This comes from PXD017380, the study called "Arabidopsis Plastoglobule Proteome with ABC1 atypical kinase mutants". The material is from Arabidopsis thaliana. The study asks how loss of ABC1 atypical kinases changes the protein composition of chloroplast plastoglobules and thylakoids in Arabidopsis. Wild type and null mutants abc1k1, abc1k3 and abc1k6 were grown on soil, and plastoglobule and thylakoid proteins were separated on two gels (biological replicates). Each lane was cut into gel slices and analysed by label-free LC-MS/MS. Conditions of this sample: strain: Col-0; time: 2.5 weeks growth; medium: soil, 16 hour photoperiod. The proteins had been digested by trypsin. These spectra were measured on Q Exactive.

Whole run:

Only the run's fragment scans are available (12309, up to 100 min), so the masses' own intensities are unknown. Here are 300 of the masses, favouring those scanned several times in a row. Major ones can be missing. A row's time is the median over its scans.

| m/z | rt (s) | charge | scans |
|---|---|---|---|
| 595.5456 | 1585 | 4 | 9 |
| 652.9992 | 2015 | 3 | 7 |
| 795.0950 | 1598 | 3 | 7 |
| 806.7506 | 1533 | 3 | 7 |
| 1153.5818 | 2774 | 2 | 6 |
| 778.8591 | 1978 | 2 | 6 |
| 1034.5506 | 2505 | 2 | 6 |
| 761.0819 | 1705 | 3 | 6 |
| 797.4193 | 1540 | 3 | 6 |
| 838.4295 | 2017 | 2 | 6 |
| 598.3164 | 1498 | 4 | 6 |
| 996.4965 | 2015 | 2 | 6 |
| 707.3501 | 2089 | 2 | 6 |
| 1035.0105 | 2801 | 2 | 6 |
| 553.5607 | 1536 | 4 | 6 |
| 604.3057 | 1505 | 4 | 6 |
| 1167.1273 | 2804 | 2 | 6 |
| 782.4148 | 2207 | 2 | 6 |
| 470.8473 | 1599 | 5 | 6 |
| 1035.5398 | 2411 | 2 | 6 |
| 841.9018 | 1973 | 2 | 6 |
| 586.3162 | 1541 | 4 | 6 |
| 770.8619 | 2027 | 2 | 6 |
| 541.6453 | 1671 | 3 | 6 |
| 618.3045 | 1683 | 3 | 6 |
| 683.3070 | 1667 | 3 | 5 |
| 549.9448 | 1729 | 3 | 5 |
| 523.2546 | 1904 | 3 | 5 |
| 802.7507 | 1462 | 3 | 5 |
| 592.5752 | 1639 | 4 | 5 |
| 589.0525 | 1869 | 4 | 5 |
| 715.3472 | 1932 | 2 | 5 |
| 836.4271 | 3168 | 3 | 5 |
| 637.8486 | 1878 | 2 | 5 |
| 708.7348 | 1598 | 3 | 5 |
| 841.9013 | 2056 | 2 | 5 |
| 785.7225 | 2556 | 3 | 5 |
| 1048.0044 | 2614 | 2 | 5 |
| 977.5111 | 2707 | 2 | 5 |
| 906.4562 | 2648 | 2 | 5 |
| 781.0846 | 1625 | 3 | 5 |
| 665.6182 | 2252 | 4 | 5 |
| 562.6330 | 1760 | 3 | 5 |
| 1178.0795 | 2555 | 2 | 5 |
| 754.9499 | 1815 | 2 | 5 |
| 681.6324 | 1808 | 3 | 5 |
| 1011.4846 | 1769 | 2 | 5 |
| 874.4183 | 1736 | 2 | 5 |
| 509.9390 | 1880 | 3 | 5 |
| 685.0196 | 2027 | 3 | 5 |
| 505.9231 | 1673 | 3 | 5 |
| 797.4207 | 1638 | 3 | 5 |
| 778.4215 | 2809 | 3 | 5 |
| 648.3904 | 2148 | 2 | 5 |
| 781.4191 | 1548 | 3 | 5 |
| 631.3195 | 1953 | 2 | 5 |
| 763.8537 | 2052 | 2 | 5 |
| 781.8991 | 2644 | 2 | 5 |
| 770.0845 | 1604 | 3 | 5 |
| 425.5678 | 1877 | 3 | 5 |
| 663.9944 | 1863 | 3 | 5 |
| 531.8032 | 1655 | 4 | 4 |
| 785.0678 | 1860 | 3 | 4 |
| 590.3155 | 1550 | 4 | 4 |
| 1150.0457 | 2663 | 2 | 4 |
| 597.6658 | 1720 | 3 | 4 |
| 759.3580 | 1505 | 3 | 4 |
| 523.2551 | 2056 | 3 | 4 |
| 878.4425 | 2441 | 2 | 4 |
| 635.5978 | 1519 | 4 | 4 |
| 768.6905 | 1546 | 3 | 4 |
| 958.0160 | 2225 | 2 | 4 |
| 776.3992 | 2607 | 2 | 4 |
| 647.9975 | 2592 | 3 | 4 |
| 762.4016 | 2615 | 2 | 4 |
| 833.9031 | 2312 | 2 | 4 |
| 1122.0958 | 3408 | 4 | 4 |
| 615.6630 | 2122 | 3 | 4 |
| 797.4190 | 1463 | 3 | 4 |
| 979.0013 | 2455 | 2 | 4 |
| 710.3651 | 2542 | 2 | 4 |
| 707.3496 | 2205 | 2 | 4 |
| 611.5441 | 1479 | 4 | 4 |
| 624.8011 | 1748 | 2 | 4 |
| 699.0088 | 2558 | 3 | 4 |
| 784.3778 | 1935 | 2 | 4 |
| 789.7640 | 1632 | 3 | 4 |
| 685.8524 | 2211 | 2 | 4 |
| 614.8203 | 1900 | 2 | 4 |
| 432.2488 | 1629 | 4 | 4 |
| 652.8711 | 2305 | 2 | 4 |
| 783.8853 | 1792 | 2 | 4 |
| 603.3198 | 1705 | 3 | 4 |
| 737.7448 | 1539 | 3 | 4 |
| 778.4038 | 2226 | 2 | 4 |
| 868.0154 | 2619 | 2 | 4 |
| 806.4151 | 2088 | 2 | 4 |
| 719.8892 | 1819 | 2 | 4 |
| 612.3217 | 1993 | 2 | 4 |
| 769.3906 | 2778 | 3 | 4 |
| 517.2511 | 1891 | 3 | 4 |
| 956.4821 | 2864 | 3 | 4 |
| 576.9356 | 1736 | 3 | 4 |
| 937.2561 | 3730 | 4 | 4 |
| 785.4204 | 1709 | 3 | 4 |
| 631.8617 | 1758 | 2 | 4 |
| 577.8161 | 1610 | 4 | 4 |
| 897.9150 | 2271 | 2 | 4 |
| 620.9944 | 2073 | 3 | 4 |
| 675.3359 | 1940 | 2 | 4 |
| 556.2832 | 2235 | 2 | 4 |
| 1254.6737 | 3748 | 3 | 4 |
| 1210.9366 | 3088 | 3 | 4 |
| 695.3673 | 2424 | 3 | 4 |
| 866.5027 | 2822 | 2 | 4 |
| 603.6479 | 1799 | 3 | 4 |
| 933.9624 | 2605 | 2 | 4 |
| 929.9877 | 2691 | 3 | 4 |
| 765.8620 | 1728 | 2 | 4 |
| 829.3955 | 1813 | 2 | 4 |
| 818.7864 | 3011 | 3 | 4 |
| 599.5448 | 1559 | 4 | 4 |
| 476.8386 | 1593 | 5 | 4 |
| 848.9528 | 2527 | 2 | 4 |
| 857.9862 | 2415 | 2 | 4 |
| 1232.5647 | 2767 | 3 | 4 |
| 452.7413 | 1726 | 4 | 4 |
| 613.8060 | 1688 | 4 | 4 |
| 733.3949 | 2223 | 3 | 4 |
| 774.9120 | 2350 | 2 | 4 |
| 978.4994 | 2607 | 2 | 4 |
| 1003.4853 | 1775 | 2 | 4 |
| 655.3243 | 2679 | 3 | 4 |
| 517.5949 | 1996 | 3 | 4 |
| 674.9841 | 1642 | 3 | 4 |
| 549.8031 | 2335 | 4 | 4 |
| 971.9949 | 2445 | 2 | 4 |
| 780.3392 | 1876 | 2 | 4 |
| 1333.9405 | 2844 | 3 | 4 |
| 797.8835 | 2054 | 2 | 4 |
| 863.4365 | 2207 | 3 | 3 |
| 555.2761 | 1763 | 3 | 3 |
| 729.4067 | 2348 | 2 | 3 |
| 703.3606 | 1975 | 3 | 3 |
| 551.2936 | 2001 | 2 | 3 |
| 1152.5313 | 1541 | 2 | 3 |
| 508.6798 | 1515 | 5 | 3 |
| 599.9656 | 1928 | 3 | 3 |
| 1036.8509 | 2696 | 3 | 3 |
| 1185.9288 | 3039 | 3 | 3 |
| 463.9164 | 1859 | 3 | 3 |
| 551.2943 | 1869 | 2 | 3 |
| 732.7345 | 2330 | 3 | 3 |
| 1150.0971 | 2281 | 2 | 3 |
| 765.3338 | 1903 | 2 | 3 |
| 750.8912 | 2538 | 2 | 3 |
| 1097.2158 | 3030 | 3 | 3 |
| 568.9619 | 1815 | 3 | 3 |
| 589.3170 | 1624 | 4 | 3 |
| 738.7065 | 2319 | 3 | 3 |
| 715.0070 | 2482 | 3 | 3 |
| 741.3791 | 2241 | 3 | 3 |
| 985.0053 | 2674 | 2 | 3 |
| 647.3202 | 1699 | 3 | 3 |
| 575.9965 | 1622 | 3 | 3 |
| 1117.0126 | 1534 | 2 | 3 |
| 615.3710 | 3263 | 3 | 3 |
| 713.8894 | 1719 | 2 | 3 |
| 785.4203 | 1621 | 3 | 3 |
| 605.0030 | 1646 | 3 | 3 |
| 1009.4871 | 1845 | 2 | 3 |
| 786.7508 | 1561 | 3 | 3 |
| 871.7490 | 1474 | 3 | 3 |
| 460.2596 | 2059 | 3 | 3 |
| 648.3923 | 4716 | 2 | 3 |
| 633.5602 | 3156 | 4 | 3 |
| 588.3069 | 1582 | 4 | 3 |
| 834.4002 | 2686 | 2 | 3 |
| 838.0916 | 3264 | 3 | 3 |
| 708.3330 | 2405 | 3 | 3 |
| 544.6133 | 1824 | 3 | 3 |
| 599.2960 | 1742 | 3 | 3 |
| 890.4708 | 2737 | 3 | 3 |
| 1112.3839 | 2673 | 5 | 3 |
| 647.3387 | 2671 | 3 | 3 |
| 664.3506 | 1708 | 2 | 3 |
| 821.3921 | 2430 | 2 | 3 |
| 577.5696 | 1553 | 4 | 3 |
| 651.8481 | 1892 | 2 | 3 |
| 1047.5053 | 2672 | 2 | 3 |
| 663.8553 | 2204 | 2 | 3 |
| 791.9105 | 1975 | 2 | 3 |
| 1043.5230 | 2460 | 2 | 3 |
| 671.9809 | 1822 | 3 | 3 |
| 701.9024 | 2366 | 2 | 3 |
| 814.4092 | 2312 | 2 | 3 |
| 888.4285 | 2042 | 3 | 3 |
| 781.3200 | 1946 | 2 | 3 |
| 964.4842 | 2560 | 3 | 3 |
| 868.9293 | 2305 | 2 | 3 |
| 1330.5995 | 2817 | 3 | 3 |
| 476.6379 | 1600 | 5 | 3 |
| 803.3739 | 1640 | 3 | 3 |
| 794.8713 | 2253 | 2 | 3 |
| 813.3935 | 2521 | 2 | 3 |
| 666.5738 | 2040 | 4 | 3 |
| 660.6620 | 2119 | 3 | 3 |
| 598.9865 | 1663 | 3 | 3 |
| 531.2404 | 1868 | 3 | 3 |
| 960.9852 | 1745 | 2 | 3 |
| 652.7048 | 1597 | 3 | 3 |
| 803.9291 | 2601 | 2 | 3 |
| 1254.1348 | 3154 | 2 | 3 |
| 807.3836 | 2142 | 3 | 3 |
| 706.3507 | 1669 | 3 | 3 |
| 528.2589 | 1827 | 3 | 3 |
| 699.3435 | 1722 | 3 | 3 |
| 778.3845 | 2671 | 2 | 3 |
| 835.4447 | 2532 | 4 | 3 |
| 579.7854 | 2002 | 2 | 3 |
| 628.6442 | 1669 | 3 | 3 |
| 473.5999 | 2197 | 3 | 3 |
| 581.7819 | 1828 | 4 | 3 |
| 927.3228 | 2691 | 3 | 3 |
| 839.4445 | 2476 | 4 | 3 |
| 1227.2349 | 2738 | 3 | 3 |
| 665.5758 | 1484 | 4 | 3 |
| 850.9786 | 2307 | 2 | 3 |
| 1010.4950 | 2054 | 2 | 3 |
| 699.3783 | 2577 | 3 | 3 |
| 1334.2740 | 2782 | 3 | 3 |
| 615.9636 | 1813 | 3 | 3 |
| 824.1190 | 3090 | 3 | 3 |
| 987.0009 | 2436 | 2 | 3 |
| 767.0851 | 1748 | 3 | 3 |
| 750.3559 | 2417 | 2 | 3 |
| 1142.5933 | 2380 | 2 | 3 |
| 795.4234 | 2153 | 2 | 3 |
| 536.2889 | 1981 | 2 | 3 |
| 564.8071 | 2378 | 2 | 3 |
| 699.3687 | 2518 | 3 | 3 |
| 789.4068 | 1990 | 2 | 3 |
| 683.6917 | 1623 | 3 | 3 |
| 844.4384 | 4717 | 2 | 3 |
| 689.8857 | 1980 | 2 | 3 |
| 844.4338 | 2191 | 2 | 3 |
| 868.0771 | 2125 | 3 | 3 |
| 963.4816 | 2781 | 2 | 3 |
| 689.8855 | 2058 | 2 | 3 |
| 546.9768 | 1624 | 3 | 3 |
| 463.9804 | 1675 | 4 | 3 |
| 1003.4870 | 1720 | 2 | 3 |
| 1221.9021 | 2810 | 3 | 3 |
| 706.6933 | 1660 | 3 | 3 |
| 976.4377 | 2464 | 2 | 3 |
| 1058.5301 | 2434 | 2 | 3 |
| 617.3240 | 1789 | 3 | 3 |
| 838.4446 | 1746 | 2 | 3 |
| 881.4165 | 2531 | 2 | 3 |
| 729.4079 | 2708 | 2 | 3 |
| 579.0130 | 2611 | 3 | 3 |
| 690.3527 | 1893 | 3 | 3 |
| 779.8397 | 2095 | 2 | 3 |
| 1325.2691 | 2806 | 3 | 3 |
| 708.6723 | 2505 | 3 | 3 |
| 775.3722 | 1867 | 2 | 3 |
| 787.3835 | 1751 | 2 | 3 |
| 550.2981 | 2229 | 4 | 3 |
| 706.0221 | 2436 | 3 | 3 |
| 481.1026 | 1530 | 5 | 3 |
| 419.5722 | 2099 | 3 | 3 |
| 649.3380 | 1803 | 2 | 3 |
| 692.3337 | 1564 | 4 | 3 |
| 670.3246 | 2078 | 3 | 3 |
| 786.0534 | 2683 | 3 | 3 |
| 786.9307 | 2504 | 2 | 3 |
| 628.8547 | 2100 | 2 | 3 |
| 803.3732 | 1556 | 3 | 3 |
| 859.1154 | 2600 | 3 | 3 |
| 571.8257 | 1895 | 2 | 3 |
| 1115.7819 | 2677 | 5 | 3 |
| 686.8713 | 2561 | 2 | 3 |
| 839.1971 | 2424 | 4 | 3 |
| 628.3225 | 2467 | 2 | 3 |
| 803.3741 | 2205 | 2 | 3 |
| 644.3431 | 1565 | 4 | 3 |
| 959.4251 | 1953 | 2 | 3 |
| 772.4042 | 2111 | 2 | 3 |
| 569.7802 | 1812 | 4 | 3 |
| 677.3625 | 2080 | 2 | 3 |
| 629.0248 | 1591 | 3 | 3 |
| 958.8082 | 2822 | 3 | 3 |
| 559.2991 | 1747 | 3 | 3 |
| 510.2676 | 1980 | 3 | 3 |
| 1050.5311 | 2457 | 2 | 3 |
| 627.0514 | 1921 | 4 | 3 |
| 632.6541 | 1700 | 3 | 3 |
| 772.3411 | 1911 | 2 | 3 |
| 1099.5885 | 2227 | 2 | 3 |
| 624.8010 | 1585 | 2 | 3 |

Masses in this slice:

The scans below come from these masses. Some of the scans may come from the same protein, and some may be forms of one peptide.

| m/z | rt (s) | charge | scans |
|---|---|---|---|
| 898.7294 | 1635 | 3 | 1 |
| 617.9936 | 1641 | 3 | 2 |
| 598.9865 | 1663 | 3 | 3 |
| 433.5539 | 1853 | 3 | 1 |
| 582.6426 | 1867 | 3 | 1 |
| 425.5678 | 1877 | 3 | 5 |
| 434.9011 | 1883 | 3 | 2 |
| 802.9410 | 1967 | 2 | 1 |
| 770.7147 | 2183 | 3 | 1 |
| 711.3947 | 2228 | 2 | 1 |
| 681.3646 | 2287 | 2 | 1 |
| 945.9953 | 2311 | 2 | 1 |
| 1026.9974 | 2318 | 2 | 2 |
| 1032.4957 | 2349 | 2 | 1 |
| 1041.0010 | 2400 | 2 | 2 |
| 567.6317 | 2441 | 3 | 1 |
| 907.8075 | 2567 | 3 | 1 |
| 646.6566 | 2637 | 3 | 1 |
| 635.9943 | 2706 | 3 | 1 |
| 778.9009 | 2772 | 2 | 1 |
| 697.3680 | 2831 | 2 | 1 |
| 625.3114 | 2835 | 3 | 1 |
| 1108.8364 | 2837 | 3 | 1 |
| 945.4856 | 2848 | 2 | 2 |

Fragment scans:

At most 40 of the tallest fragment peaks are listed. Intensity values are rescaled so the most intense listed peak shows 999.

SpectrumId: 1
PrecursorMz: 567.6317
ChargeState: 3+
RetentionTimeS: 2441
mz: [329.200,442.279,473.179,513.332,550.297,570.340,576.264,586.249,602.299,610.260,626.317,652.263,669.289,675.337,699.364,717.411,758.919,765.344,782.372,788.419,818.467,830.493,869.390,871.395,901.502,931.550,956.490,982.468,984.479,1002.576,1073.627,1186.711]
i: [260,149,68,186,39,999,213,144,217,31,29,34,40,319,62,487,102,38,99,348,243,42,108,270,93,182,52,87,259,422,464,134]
Sequence: KDW[Oxidation]GVPGDLFGALPGR
Certainty: 0.35
Matched peaks: 570.340 is y6 | 717.411 is y7 | 871.395 is b8 | 984.479 is b9 | 602.299 is b5 | 442.279 is y4 | 956.490 is a9 | 830.493 is y8 | 550.297 is y11++

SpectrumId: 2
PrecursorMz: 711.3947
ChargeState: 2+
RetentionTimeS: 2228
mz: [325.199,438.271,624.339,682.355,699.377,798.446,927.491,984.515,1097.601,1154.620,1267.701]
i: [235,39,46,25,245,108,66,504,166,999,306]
Sequence: VAPGIETYM[Oxidation]ILAK
Certainty: 0.90
Matched peaks: 1154.620 is y10 | 984.515 is y8 | 1097.601 is y9 | 438.271 is b5

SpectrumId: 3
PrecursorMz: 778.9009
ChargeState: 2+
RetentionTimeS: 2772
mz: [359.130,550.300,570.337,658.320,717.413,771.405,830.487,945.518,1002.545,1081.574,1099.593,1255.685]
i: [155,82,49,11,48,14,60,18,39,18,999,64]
Sequence: DWGVPGDLFGALPGR
Certainty: 0.99
Matched peaks: 1099.593 is y11 | 550.300 is y11++ | 1255.685 is y13 | 830.487 is y8 | 570.337 is y6 | 717.413 is y7 | 1002.545 is y10 | 1081.574 is y11-H2O | 945.518 is y9

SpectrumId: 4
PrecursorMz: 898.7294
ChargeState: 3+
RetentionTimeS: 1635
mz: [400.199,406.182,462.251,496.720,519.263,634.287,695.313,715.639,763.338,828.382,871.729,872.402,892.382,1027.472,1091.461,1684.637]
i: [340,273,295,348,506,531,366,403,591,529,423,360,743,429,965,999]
Sequence: AAQELSETKEDGEDEAVEEDGPAM[Oxidation]K
Certainty: 0.60
Matched peaks: 1091.461 is y20++ | 892.382 is y8 | 763.338 is y7 | 634.287 is y6 | 828.382 is y8-CH4SO | 519.263 is y5 | 462.251 is y4

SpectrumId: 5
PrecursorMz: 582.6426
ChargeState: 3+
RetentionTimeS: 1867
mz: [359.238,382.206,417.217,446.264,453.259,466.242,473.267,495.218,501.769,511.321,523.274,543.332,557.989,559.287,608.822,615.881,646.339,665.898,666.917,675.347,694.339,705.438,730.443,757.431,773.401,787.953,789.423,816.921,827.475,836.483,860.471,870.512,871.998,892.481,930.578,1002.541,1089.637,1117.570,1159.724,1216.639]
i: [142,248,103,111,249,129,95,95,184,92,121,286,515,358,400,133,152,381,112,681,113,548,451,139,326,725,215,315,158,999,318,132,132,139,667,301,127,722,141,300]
Sequence: LSSELVDAAK[Carbamidomethyl]GSGDAIR
Certainty: 0.75
Matched peaks: 1117.570 is y11 | 675.347 is y7 | 608.822 is y12++ | 559.287 is y11++ | 773.401 is y15++ | 860.471 is y8 | 816.921 is y16++ | 1002.541 is y10 | 1216.639 is y12 | 501.769 is y10++ | 359.238 is y3 | 694.339 is b14++

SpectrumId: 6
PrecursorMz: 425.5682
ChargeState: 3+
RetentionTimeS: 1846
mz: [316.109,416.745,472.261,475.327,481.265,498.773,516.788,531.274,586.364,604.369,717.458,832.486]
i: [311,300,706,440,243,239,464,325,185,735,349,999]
Sequence: ELAEDIESLKK
Certainty: 0.99
Matched peaks: 832.486 is y7 | 604.369 is y5 | 472.261 is y8-H2O++ | 516.788 is y9++ | 475.327 is y4 | 717.458 is y6 | 416.745 is y7++ | 481.265 is y8++ | 586.364 is y5-H2O

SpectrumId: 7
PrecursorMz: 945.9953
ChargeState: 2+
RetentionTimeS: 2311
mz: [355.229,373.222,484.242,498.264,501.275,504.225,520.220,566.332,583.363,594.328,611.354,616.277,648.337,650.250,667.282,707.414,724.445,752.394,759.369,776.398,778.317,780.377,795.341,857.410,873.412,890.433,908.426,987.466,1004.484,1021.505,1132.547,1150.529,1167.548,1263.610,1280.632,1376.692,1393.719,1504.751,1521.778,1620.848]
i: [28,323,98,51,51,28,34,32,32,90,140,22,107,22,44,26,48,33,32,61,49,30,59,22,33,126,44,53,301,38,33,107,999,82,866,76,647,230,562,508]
Sequence: NGVVQLIYNNQFQPEK
Certainty: 0.99
Matched peaks: 1167.548 is y9 | 1280.632 is y10 | 1393.719 is y11 | 1521.778 is y12 | 1620.848 is y13 | 1004.484 is y8 | 1504.751 is y12-NH3 | 611.354 is b6 | 890.433 is y7 | 1150.529 is y9-NH3 | 648.337 is y5 | 484.242 is y4-NH3 | 594.328 is b6-NH3 | 1263.610 is y10-NH3 | 1376.692 is y11-NH3 | 776.398 is y6 | 987.466 is y8-NH3 | 498.264 is b5 | 724.445 is b7 | 520.220 is int YNNQ | 873.412 is y7-NH3 | 752.394 is y12-H2O++ | 759.369 is y6-NH3 | 583.363 is a6 | 504.225 is int NNQF | 707.414 is b7-NH3

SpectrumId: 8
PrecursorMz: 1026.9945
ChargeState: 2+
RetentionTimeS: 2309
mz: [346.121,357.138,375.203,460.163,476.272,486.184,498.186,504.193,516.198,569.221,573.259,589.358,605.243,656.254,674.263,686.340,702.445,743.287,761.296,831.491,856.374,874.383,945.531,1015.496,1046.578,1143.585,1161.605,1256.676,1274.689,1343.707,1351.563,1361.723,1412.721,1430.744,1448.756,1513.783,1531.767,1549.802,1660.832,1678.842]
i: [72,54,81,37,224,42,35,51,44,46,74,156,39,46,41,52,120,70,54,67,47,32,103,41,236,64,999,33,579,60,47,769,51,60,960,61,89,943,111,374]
Sequence: ASSEETSSIDTNELITDLK
Certainty: 0.99
Matched peaks: 1161.605 is y10 | 1448.756 is y13 | 1549.802 is y14 | 1361.723 is y12 | 1274.689 is y11 | 1678.842 is y15 | 1046.578 is y9 | 476.272 is y4 | 589.358 is y5 | 702.445 is y6 | 1660.832 is y15-H2O | 945.531 is y8 | 831.491 is y7 | 1143.585 is y10-H2O | 1343.707 is y12-H2O | 1430.744 is y13-H2O | 357.138 is b4-H2O | 761.296 is b8-H2O | 504.193 is b5 | 1351.563 is b13 | 486.184 is b5-H2O | 674.263 is b7-H2O | 605.243 is b6 | 1256.676 is y11-H2O | 874.383 is b9-H2O

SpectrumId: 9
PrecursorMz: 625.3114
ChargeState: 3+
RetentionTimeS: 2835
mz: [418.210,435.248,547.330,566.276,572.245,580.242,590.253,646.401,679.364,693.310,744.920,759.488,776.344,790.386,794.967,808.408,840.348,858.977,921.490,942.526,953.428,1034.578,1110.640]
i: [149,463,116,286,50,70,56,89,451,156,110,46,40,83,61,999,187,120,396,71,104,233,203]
Sequence: SYEEALM[Oxidation]ILELMPYR
Certainty: 0.90
Matched peaks: 808.408 is y6 | 679.364 is y5 | 921.490 is y7 | 566.276 is y4 | 1034.578 is y8 | 840.348 is b7 | 693.310 is b6 | 418.210 is y3-NH3 | 953.428 is b8 | 790.386 is y6-H2O | 776.344 is b7-CH4SO

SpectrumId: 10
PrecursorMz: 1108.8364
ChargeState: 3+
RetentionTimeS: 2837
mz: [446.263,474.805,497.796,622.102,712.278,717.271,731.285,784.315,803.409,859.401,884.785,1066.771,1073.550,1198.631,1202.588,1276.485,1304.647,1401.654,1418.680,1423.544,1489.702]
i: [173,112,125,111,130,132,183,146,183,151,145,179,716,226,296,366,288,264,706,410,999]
Sequence: AEEGNTEAESEEFVAEIADTEGNVEEVVEAK
Certainty: 0.90
Matched peaks: 1489.702 is y14 | 1073.550 is y10 | 1418.680 is y13 | 1423.544 is b13 | 1276.485 is b12 | 1202.588 is y11 | 1401.654 is y13-NH3 | 803.409 is y7 | 731.285 is b7 | 446.263 is y4 | 784.315 is b8-H2O

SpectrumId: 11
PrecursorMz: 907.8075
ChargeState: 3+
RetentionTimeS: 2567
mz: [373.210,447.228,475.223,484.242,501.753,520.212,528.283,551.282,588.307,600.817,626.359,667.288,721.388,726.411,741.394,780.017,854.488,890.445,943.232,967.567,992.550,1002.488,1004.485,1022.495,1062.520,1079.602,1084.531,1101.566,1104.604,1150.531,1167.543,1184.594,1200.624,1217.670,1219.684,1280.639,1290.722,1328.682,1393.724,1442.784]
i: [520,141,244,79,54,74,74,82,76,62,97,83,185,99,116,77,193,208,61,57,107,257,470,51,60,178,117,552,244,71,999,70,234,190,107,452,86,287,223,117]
Relative to scan 7, the neutral mass is about 830.42 Da heavier. The peaks in common include that scan's y7, y8, y9, y10 and y11. Moved by the same mass: that scan's b5 to 1328.682 (b12 here).
Sequence: [Gln->pyro-Glu]-QTYVLDKNGVVQLIYNNQFQPEK
Certainty: 0.99
Matched peaks: 1167.543 is y9 | 1101.566 is b10 | 373.210 is y3 | 1004.485 is y8 | 1280.639 is y10 | 1328.682 is b12 | 1002.488 is b9 | 475.223 is b4 | 1200.624 is b11 | 1393.724 is y11 | 890.445 is y7 | 721.388 is b13++ | 447.228 is a4 | 1084.531 is b10-NH3 | 551.282 is b10++ | 484.242 is y4-NH3 | 588.307 is b5 | 1150.531 is y9-NH3 | 600.817 is b11++ | 501.753 is b9++

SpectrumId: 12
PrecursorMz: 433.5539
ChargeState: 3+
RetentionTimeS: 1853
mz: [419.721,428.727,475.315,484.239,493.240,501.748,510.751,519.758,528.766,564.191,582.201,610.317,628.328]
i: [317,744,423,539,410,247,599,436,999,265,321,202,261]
Against scan 6, this peptide measures about 23.96 Da heavier. Moved by the same mass, divided by the ion's charge: that scan's y7++ to 428.727, y8++ to 493.240, y9++ to 528.766.
Sequence: ELAEDIESLKK with an aluminium ion in place of three protons (+23.958 Da); the site is not settled
Certainty: 0.90
Matched peaks: 528.766 is y9++ | 428.727 is y7++ | 484.239 is y8-H2O++ | 519.758 is y9-H2O++ | 475.315 is y4 | 493.240 is y8++ | 582.201 is b5 | 419.721 is y7-H2O++ | 564.191 is b5-H2O

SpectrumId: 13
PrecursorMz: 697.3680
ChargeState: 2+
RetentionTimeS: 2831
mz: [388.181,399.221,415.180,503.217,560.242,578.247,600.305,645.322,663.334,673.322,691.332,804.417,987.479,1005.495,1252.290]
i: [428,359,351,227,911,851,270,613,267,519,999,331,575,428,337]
Sequence: EYIDGLLNSISVA
Certainty: 0.90
Matched peaks: 691.332 is b6 | 560.242 is b5-H2O | 578.247 is b5 | 987.479 is b9-H2O | 673.322 is b6-H2O | 388.181 is b3-H2O | 1005.495 is b9 | 399.221 is int IDGL | 804.417 is b7 | 663.334 is a6 | 503.217 is b4-H2O

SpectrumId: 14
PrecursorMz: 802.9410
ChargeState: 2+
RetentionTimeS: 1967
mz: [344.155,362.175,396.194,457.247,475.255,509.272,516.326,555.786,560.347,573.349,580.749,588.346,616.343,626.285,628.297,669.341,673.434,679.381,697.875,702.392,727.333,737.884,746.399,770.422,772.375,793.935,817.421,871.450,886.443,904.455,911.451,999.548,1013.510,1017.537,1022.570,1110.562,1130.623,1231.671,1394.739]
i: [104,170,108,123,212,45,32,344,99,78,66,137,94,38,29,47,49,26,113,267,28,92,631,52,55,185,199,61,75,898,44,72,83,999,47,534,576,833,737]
Sequence: LPYTLLSDEGNKVR
Certainty: 0.99
Matched peaks: 1017.537 is y9 | 904.455 is y8 | 1231.671 is y11 | 1394.739 is y12 | 746.399 is y13++ | 1130.623 is y10 | 702.392 is y6 | 475.255 is b4 | 817.421 is y7 | 793.935 is precursor-H2O++ | 362.175 is int PYT | 588.346 is b5 | 457.247 is b4-H2O | 697.875 is y12++ | 560.347 is a5 | 616.343 is y11++ | 737.884 is y13-NH3++ | 573.349 is y5 | 886.443 is y8-H2O | 509.272 is y9++ | 516.326 is y4

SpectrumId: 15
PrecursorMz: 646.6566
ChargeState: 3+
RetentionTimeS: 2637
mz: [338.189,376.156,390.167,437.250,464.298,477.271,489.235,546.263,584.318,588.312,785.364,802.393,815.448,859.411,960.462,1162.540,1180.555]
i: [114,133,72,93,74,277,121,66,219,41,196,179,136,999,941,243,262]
Sequence: VM[Oxidation]ELVGLGYTGW[Dioxidation]FVYR
Certainty: 0.90
Matched peaks: 859.411 is y6 | 960.462 is y7 | 1180.555 is y9 | 1162.540 is y9-H2O | 584.318 is y4 | 785.364 is y5-NH3 | 802.393 is y5 | 815.448 is b8 | 376.156 is b3 | 489.235 is b4 | 338.189 is y2 | 437.250 is y3 | 588.312 is b5

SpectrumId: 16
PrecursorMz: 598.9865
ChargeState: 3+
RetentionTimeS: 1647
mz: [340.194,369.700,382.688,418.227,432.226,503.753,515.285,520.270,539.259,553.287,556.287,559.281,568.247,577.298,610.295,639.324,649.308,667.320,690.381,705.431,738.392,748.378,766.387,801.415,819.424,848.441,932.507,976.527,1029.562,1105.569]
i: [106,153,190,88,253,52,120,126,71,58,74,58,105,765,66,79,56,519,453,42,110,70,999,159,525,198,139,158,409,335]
Sequence: VGGSTHQVPIEIGSTQGK
Certainty: 0.99
Matched peaks: 766.387 is b8 | 577.298 is y6 | 819.424 is y8 | 667.320 is b7 | 690.381 is y7 | 1029.562 is y10 | 1105.569 is b11 | 432.226 is b9++ | 848.441 is y17++ | 801.415 is y8-H2O | 976.527 is b10 | 932.507 is y9 | 520.270 is y5 | 515.285 is y10++ | 738.392 is a8 | 639.324 is a7 | 539.259 is b6 | 748.378 is b8-H2O | 559.281 is y6-H2O | 553.287 is b11++ | 649.308 is b7-H2O

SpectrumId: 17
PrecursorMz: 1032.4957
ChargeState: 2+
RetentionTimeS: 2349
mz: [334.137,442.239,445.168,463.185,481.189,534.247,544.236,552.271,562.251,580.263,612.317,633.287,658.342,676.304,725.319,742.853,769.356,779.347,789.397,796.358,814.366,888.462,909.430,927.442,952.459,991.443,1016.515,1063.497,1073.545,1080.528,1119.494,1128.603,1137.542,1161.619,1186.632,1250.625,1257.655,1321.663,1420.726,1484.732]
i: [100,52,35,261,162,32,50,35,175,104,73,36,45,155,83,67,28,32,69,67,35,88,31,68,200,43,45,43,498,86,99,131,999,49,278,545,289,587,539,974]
Sequence: SYTEVYALGQYISM[Oxidation]SAHK
Certainty: 0.99
Matched peaks: 1137.542 is y10 | 1484.732 is y13 | 1321.663 is y12 | 1250.625 is y11 | 1420.726 is y13-CH4SO | 1073.545 is y10-CH4SO | 1186.632 is y11-CH4SO | 463.185 is b4-H2O | 952.459 is y8 | 562.251 is b5-H2O | 481.189 is b4 | 676.304 is y6 | 580.263 is b5 | 334.137 is b3-H2O | 888.462 is y8-CH4SO | 1080.528 is y9 | 725.319 is b6-H2O | 612.317 is y6-CH4SO | 789.397 is y7 | 927.442 is b8 | 796.358 is b7-H2O | 742.853 is y13++ | 442.239 is y4 | 1016.515 is y9-CH4SO | 1063.497 is y9-NH3 | 814.366 is b7 | 552.271 is a5 | 909.430 is b8-H2O

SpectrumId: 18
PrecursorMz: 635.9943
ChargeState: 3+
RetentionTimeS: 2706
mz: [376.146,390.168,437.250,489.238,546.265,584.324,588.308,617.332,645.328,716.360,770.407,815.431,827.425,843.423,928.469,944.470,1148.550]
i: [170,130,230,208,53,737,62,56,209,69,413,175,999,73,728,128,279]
Relative to scan 15, this peptide measures about 31.99 Da lighter. Shared peaks include that scan's b4, b5, b8, y3 and y4. Moved by the same mass: that scan's y5 to 770.407, y6 to 827.425, y7 to 928.469, y9 to 1148.550.
Sequence: VM[Oxidation]ELVGLGYTGWFVYR
Certainty: 0.99
Matched peaks: 827.425 is y6 | 584.324 is y4 | 928.469 is y7 | 770.407 is y5 | 1148.550 is y9 | 437.250 is y3 | 645.328 is b6 | 489.238 is b4 | 815.431 is b8 | 390.168 is int M[Oxidation]EL | 588.308 is b5 | 617.332 is a6 | 546.265 is y8++

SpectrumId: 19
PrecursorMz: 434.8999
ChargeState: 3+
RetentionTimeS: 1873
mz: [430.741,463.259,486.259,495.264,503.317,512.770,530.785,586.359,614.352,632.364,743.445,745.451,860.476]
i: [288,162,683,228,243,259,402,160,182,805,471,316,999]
Relative to scan 6, the neutral mass is about 28.00 Da heavier. Shifted by that mass, divided by the ion's charge: that scan's y4 to 503.317, y5 to 632.364, y6 to 745.451, y7 to 860.476, y7++ to 430.741.
Sequence: ELAEDIES[Formyl]LKK
Certainty: 0.85
Matched peaks: 860.476 is y7 | 632.364 is y5 | 486.259 is y8-H2O++ | 530.785 is y9++ | 745.451 is y6 | 430.741 is y7++ | 503.317 is y4 | 495.264 is y8++ | 614.352 is y5-H2O

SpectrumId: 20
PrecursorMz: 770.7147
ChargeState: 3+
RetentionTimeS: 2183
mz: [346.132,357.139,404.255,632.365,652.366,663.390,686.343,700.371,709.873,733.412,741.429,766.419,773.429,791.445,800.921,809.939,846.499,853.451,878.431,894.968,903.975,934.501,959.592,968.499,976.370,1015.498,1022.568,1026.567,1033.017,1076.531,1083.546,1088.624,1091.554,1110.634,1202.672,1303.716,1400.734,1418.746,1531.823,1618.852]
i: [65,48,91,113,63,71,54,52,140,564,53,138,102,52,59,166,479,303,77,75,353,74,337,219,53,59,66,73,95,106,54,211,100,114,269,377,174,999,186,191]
Against scan 8, the neutral mass is about 257.15 Da heavier. Shifted by that mass: scan 8's y4 to 733.412 (y6 here), y5 to 846.499 (y7 here), y6 to 959.592 (y8 here), y7 to 1088.624 (y9 here), y8 to 1202.672 (y10 here).
Sequence: ASSEETSSIDTNELITDLKEK
Certainty: 0.99
Matched peaks: 1418.746 is y12 | 733.412 is y6 | 846.499 is y7 | 1303.716 is y11 | 903.975 is y16++ | 959.592 is y8 | 853.451 is y15++ | 1202.672 is y10 | 968.499 is y17++ | 1088.624 is y9 | 1618.852 is y14 | 1531.823 is y13 | 1400.734 is y12-H2O | 809.939 is y14++ | 709.873 is y12++ | 766.419 is y13++ | 632.365 is y5 | 1076.531 is y19++ | 1033.017 is y18++ | 404.255 is y3 | 894.968 is y16-H2O++ | 652.366 is y11++ | 357.139 is b4-H2O

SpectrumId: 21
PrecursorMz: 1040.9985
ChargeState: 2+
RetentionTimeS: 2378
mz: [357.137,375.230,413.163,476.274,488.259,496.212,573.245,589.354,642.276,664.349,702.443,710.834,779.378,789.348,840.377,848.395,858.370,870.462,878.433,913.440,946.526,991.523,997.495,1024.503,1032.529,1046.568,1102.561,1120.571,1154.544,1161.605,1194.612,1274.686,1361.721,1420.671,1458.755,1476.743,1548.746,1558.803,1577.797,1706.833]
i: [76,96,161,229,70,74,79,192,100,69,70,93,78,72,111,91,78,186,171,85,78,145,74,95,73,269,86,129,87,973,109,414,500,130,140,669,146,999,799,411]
Relative to scan 8, the neutral mass is about 28.01 Da heavier. The peaks in common include scan 8's y4, y5, y6, y9, y10, y11 and y12. Shifted by that mass: scan 8's y13 to 1476.743, y14 to 1577.797, y15 to 1706.833.
Sequence: ASSEETS[Formyl]SIDTNELITDLK
Certainty: 0.90
Matched peaks: 1161.605 is y10 | 1577.797 is y14 | 1476.743 is y13 | 1361.721 is y12 | 1274.686 is y11 | 1706.833 is y15 | 1046.568 is y9 | 476.274 is y4 | 589.354 is y5 | 1458.755 is y13-H2O | 375.230 is y3 | 357.137 is b4-H2O | 702.443 is y6

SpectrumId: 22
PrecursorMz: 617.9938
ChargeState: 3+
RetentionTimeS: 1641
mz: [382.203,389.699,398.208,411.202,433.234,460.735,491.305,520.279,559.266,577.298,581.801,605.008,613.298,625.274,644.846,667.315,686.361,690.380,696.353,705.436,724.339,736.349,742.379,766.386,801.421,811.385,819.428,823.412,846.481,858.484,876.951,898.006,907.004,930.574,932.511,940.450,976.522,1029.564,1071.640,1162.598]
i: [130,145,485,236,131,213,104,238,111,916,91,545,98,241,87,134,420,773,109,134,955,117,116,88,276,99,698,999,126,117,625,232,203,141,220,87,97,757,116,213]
Compared with scan 16, the neutral mass is about 57.02 Da heavier. The peaks in common include scan 16's y5, y6, y7, y8, y9 and y10. Moved by the same mass, divided by the ion's charge: that scan's b7 to 724.339, b8 to 823.412, b9++ to 460.735, b11 to 1162.598, b11++ to 581.801.
Sequence: VGGSTH[Carbamidomethyl]QVPIEIGSTQGK
Certainty: 0.65
Matched peaks: 823.412 is b8 | 724.339 is b7 | 577.298 is y6 | 690.380 is y7 | 1029.564 is y10 | 819.428 is y8 | 876.951 is y17++ | 801.421 is y8-H2O | 520.279 is y5 | 932.511 is y9 | 460.735 is b9++ | 1162.598 is b11 | 581.801 is b11++

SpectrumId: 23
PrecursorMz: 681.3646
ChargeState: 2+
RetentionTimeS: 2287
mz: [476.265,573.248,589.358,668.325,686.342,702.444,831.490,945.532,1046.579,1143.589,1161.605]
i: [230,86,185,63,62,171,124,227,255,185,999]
Compared with scan 8, this peptide measures about 691.26 Da lighter. Shared peaks include that scan's y5, y6, y7, y8, y9 and y10.
Sequence: SIDTNELITDLK
Certainty: 0.99
Matched peaks: 1161.605 is y10 | 1046.579 is y9 | 945.532 is y8 | 589.358 is y5 | 1143.589 is y10-H2O | 702.444 is y6 | 831.490 is y7

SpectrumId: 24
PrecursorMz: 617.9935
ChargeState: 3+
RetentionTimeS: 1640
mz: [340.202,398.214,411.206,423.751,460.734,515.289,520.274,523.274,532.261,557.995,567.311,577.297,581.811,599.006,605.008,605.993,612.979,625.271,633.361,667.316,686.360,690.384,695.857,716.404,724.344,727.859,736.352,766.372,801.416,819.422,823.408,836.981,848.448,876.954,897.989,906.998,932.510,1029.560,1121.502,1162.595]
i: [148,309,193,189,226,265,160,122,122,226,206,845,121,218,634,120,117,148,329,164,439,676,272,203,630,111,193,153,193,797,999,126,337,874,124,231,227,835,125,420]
Relative to scan 16, this peptide measures about 57.02 Da heavier. The peaks in common include that scan's y5, y6, y7, y8, y9, y10 and y10++. Moved by the same mass, divided by the ion's charge: scan 16's b7 to 724.344, b8 to 823.408, b9++ to 460.734, b11 to 1162.595, y17++ to 876.954.
Sequence: VGGSTH[Carbamidomethyl]QVPIEIGSTQGK
Certainty: 0.70
Matched peaks: 823.408 is b8 | 876.954 is y17++ | 577.297 is y6 | 1029.560 is y10 | 819.422 is y8 | 690.384 is y7 | 724.344 is b7 | 1162.595 is b11 | 848.448 is y16++ | 515.289 is y10++ | 932.510 is y9 | 460.734 is b9++ | 801.416 is y8-H2O | 520.274 is y5

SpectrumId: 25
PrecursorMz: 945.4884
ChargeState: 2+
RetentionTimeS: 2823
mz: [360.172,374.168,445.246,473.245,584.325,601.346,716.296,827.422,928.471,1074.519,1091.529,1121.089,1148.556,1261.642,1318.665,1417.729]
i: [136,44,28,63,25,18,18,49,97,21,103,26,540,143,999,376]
Compared with scan 18, the neutral mass is about 16.00 Da lighter. The peaks in common include that scan's y4, y6, y7 and y9. Shifted by that mass: that scan's b4 to 473.245.
Sequence: VMELVGLGYTGWFVYR
Certainty: 0.99
Matched peaks: 1318.665 is y11 | 1148.556 is y9 | 1417.729 is y12 | 1261.642 is y10 | 1091.529 is y8 | 928.471 is y7 | 473.245 is b4 | 827.422 is y6 | 584.325 is y4

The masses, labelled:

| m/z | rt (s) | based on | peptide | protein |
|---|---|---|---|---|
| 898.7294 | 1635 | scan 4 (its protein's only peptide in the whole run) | AAQELSETKEDGEDEAVEEDGPAM[Oxidation]K (uncertain) | Coiled-coil domain-containing protein 12 (A0A384KZN9), if the peptide is right (rests on one peptide) |
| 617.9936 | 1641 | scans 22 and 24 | VGGSTH[Carbamidomethyl]QVPIEIGSTQGK (uncertain) | rps7-A, if the peptide is right |
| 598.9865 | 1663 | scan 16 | VGGSTHQVPIEIGSTQGK | rps7-A |
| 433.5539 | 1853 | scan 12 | ELAEDIESLKK + an aluminium ion in place of three protons (+23.958 Da) (site open) | CURT1A |
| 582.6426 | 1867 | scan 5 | LSSELVDAAK[Carbamidomethyl]GSGDAIR (uncertain) | rps7-A, if the peptide is right |
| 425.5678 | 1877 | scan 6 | ELAEDIESLKK | CURT1A |
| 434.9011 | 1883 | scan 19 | ELAEDIES[Formyl]LKK | CURT1A |
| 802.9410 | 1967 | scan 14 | LPYTLLSDEGNKVR | PRXQ |
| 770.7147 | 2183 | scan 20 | ASSEETSSIDTNELITDLKEK | CURT1A |
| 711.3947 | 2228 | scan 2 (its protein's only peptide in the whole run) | VAPGIETYM[Oxidation]ILAK | At3g60960 (rests on one peptide) |
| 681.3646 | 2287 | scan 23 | SIDTNELITDLK | CURT1A |
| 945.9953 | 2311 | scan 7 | NGVVQLIYNNQFQPEK | PRXQ |
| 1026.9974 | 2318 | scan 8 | ASSEETSSIDTNELITDLK | CURT1A |
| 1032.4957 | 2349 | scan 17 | SYTEVYALGQYISM[Oxidation]SAHK | rpl22 |
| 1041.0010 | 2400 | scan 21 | ASSEETS[Formyl]SIDTNELITDLK | CURT1A |
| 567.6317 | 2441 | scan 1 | KDW[Oxidation]GVPGDLFGALPGR (only a guess) | PRXQ, if the peptide is right |
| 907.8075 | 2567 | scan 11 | [Gln->pyro-Glu]-QTYVLDKNGVVQLIYNNQFQPEK | PRXQ |
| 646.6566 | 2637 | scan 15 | VM[Oxidation]ELVGLGYTGW[Dioxidation]FVYR | CURT1A |
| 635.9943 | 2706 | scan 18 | VM[Oxidation]ELVGLGYTGWFVYR | CURT1A |
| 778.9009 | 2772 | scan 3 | DWGVPGDLFGALPGR | PRXQ |
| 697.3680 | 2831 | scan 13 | EYIDGLLNSISVA | ATHX |
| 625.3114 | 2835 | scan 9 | SYEEALM[Oxidation]ILELMPYR | rpl22 |
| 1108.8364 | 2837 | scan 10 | AEEGNTEAESEEFVAEIADTEGNVEEVVEAK | At4g17560 |
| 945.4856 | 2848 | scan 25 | VMELVGLGYTGWFVYR | CURT1A |

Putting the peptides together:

- Scans 3, 7, 11 and 14: 4 peptides of Peroxiredoxin Q, chloroplastic (PRXQ, Q9LU86). These scans cover residues 152-165 and 167-204 of its 216 residues. Scan 1 may belong here too.
- Scans 6, 8, 12, 15, 18, 19, 20, 21, 23 and 25: 5 peptides of Protein CURVATURE THYLAKOID 1A, chloroplastic (CURT1A, O04616). These scans cover residues 63-83, 123-138 and 148-158 of its 164 residues.
- Scans 9 and 17: 2 peptides of Large ribosomal subunit protein uL22c (rpl22, P56795). These scans cover residues 9-26 and 38-52 of its 160 residues.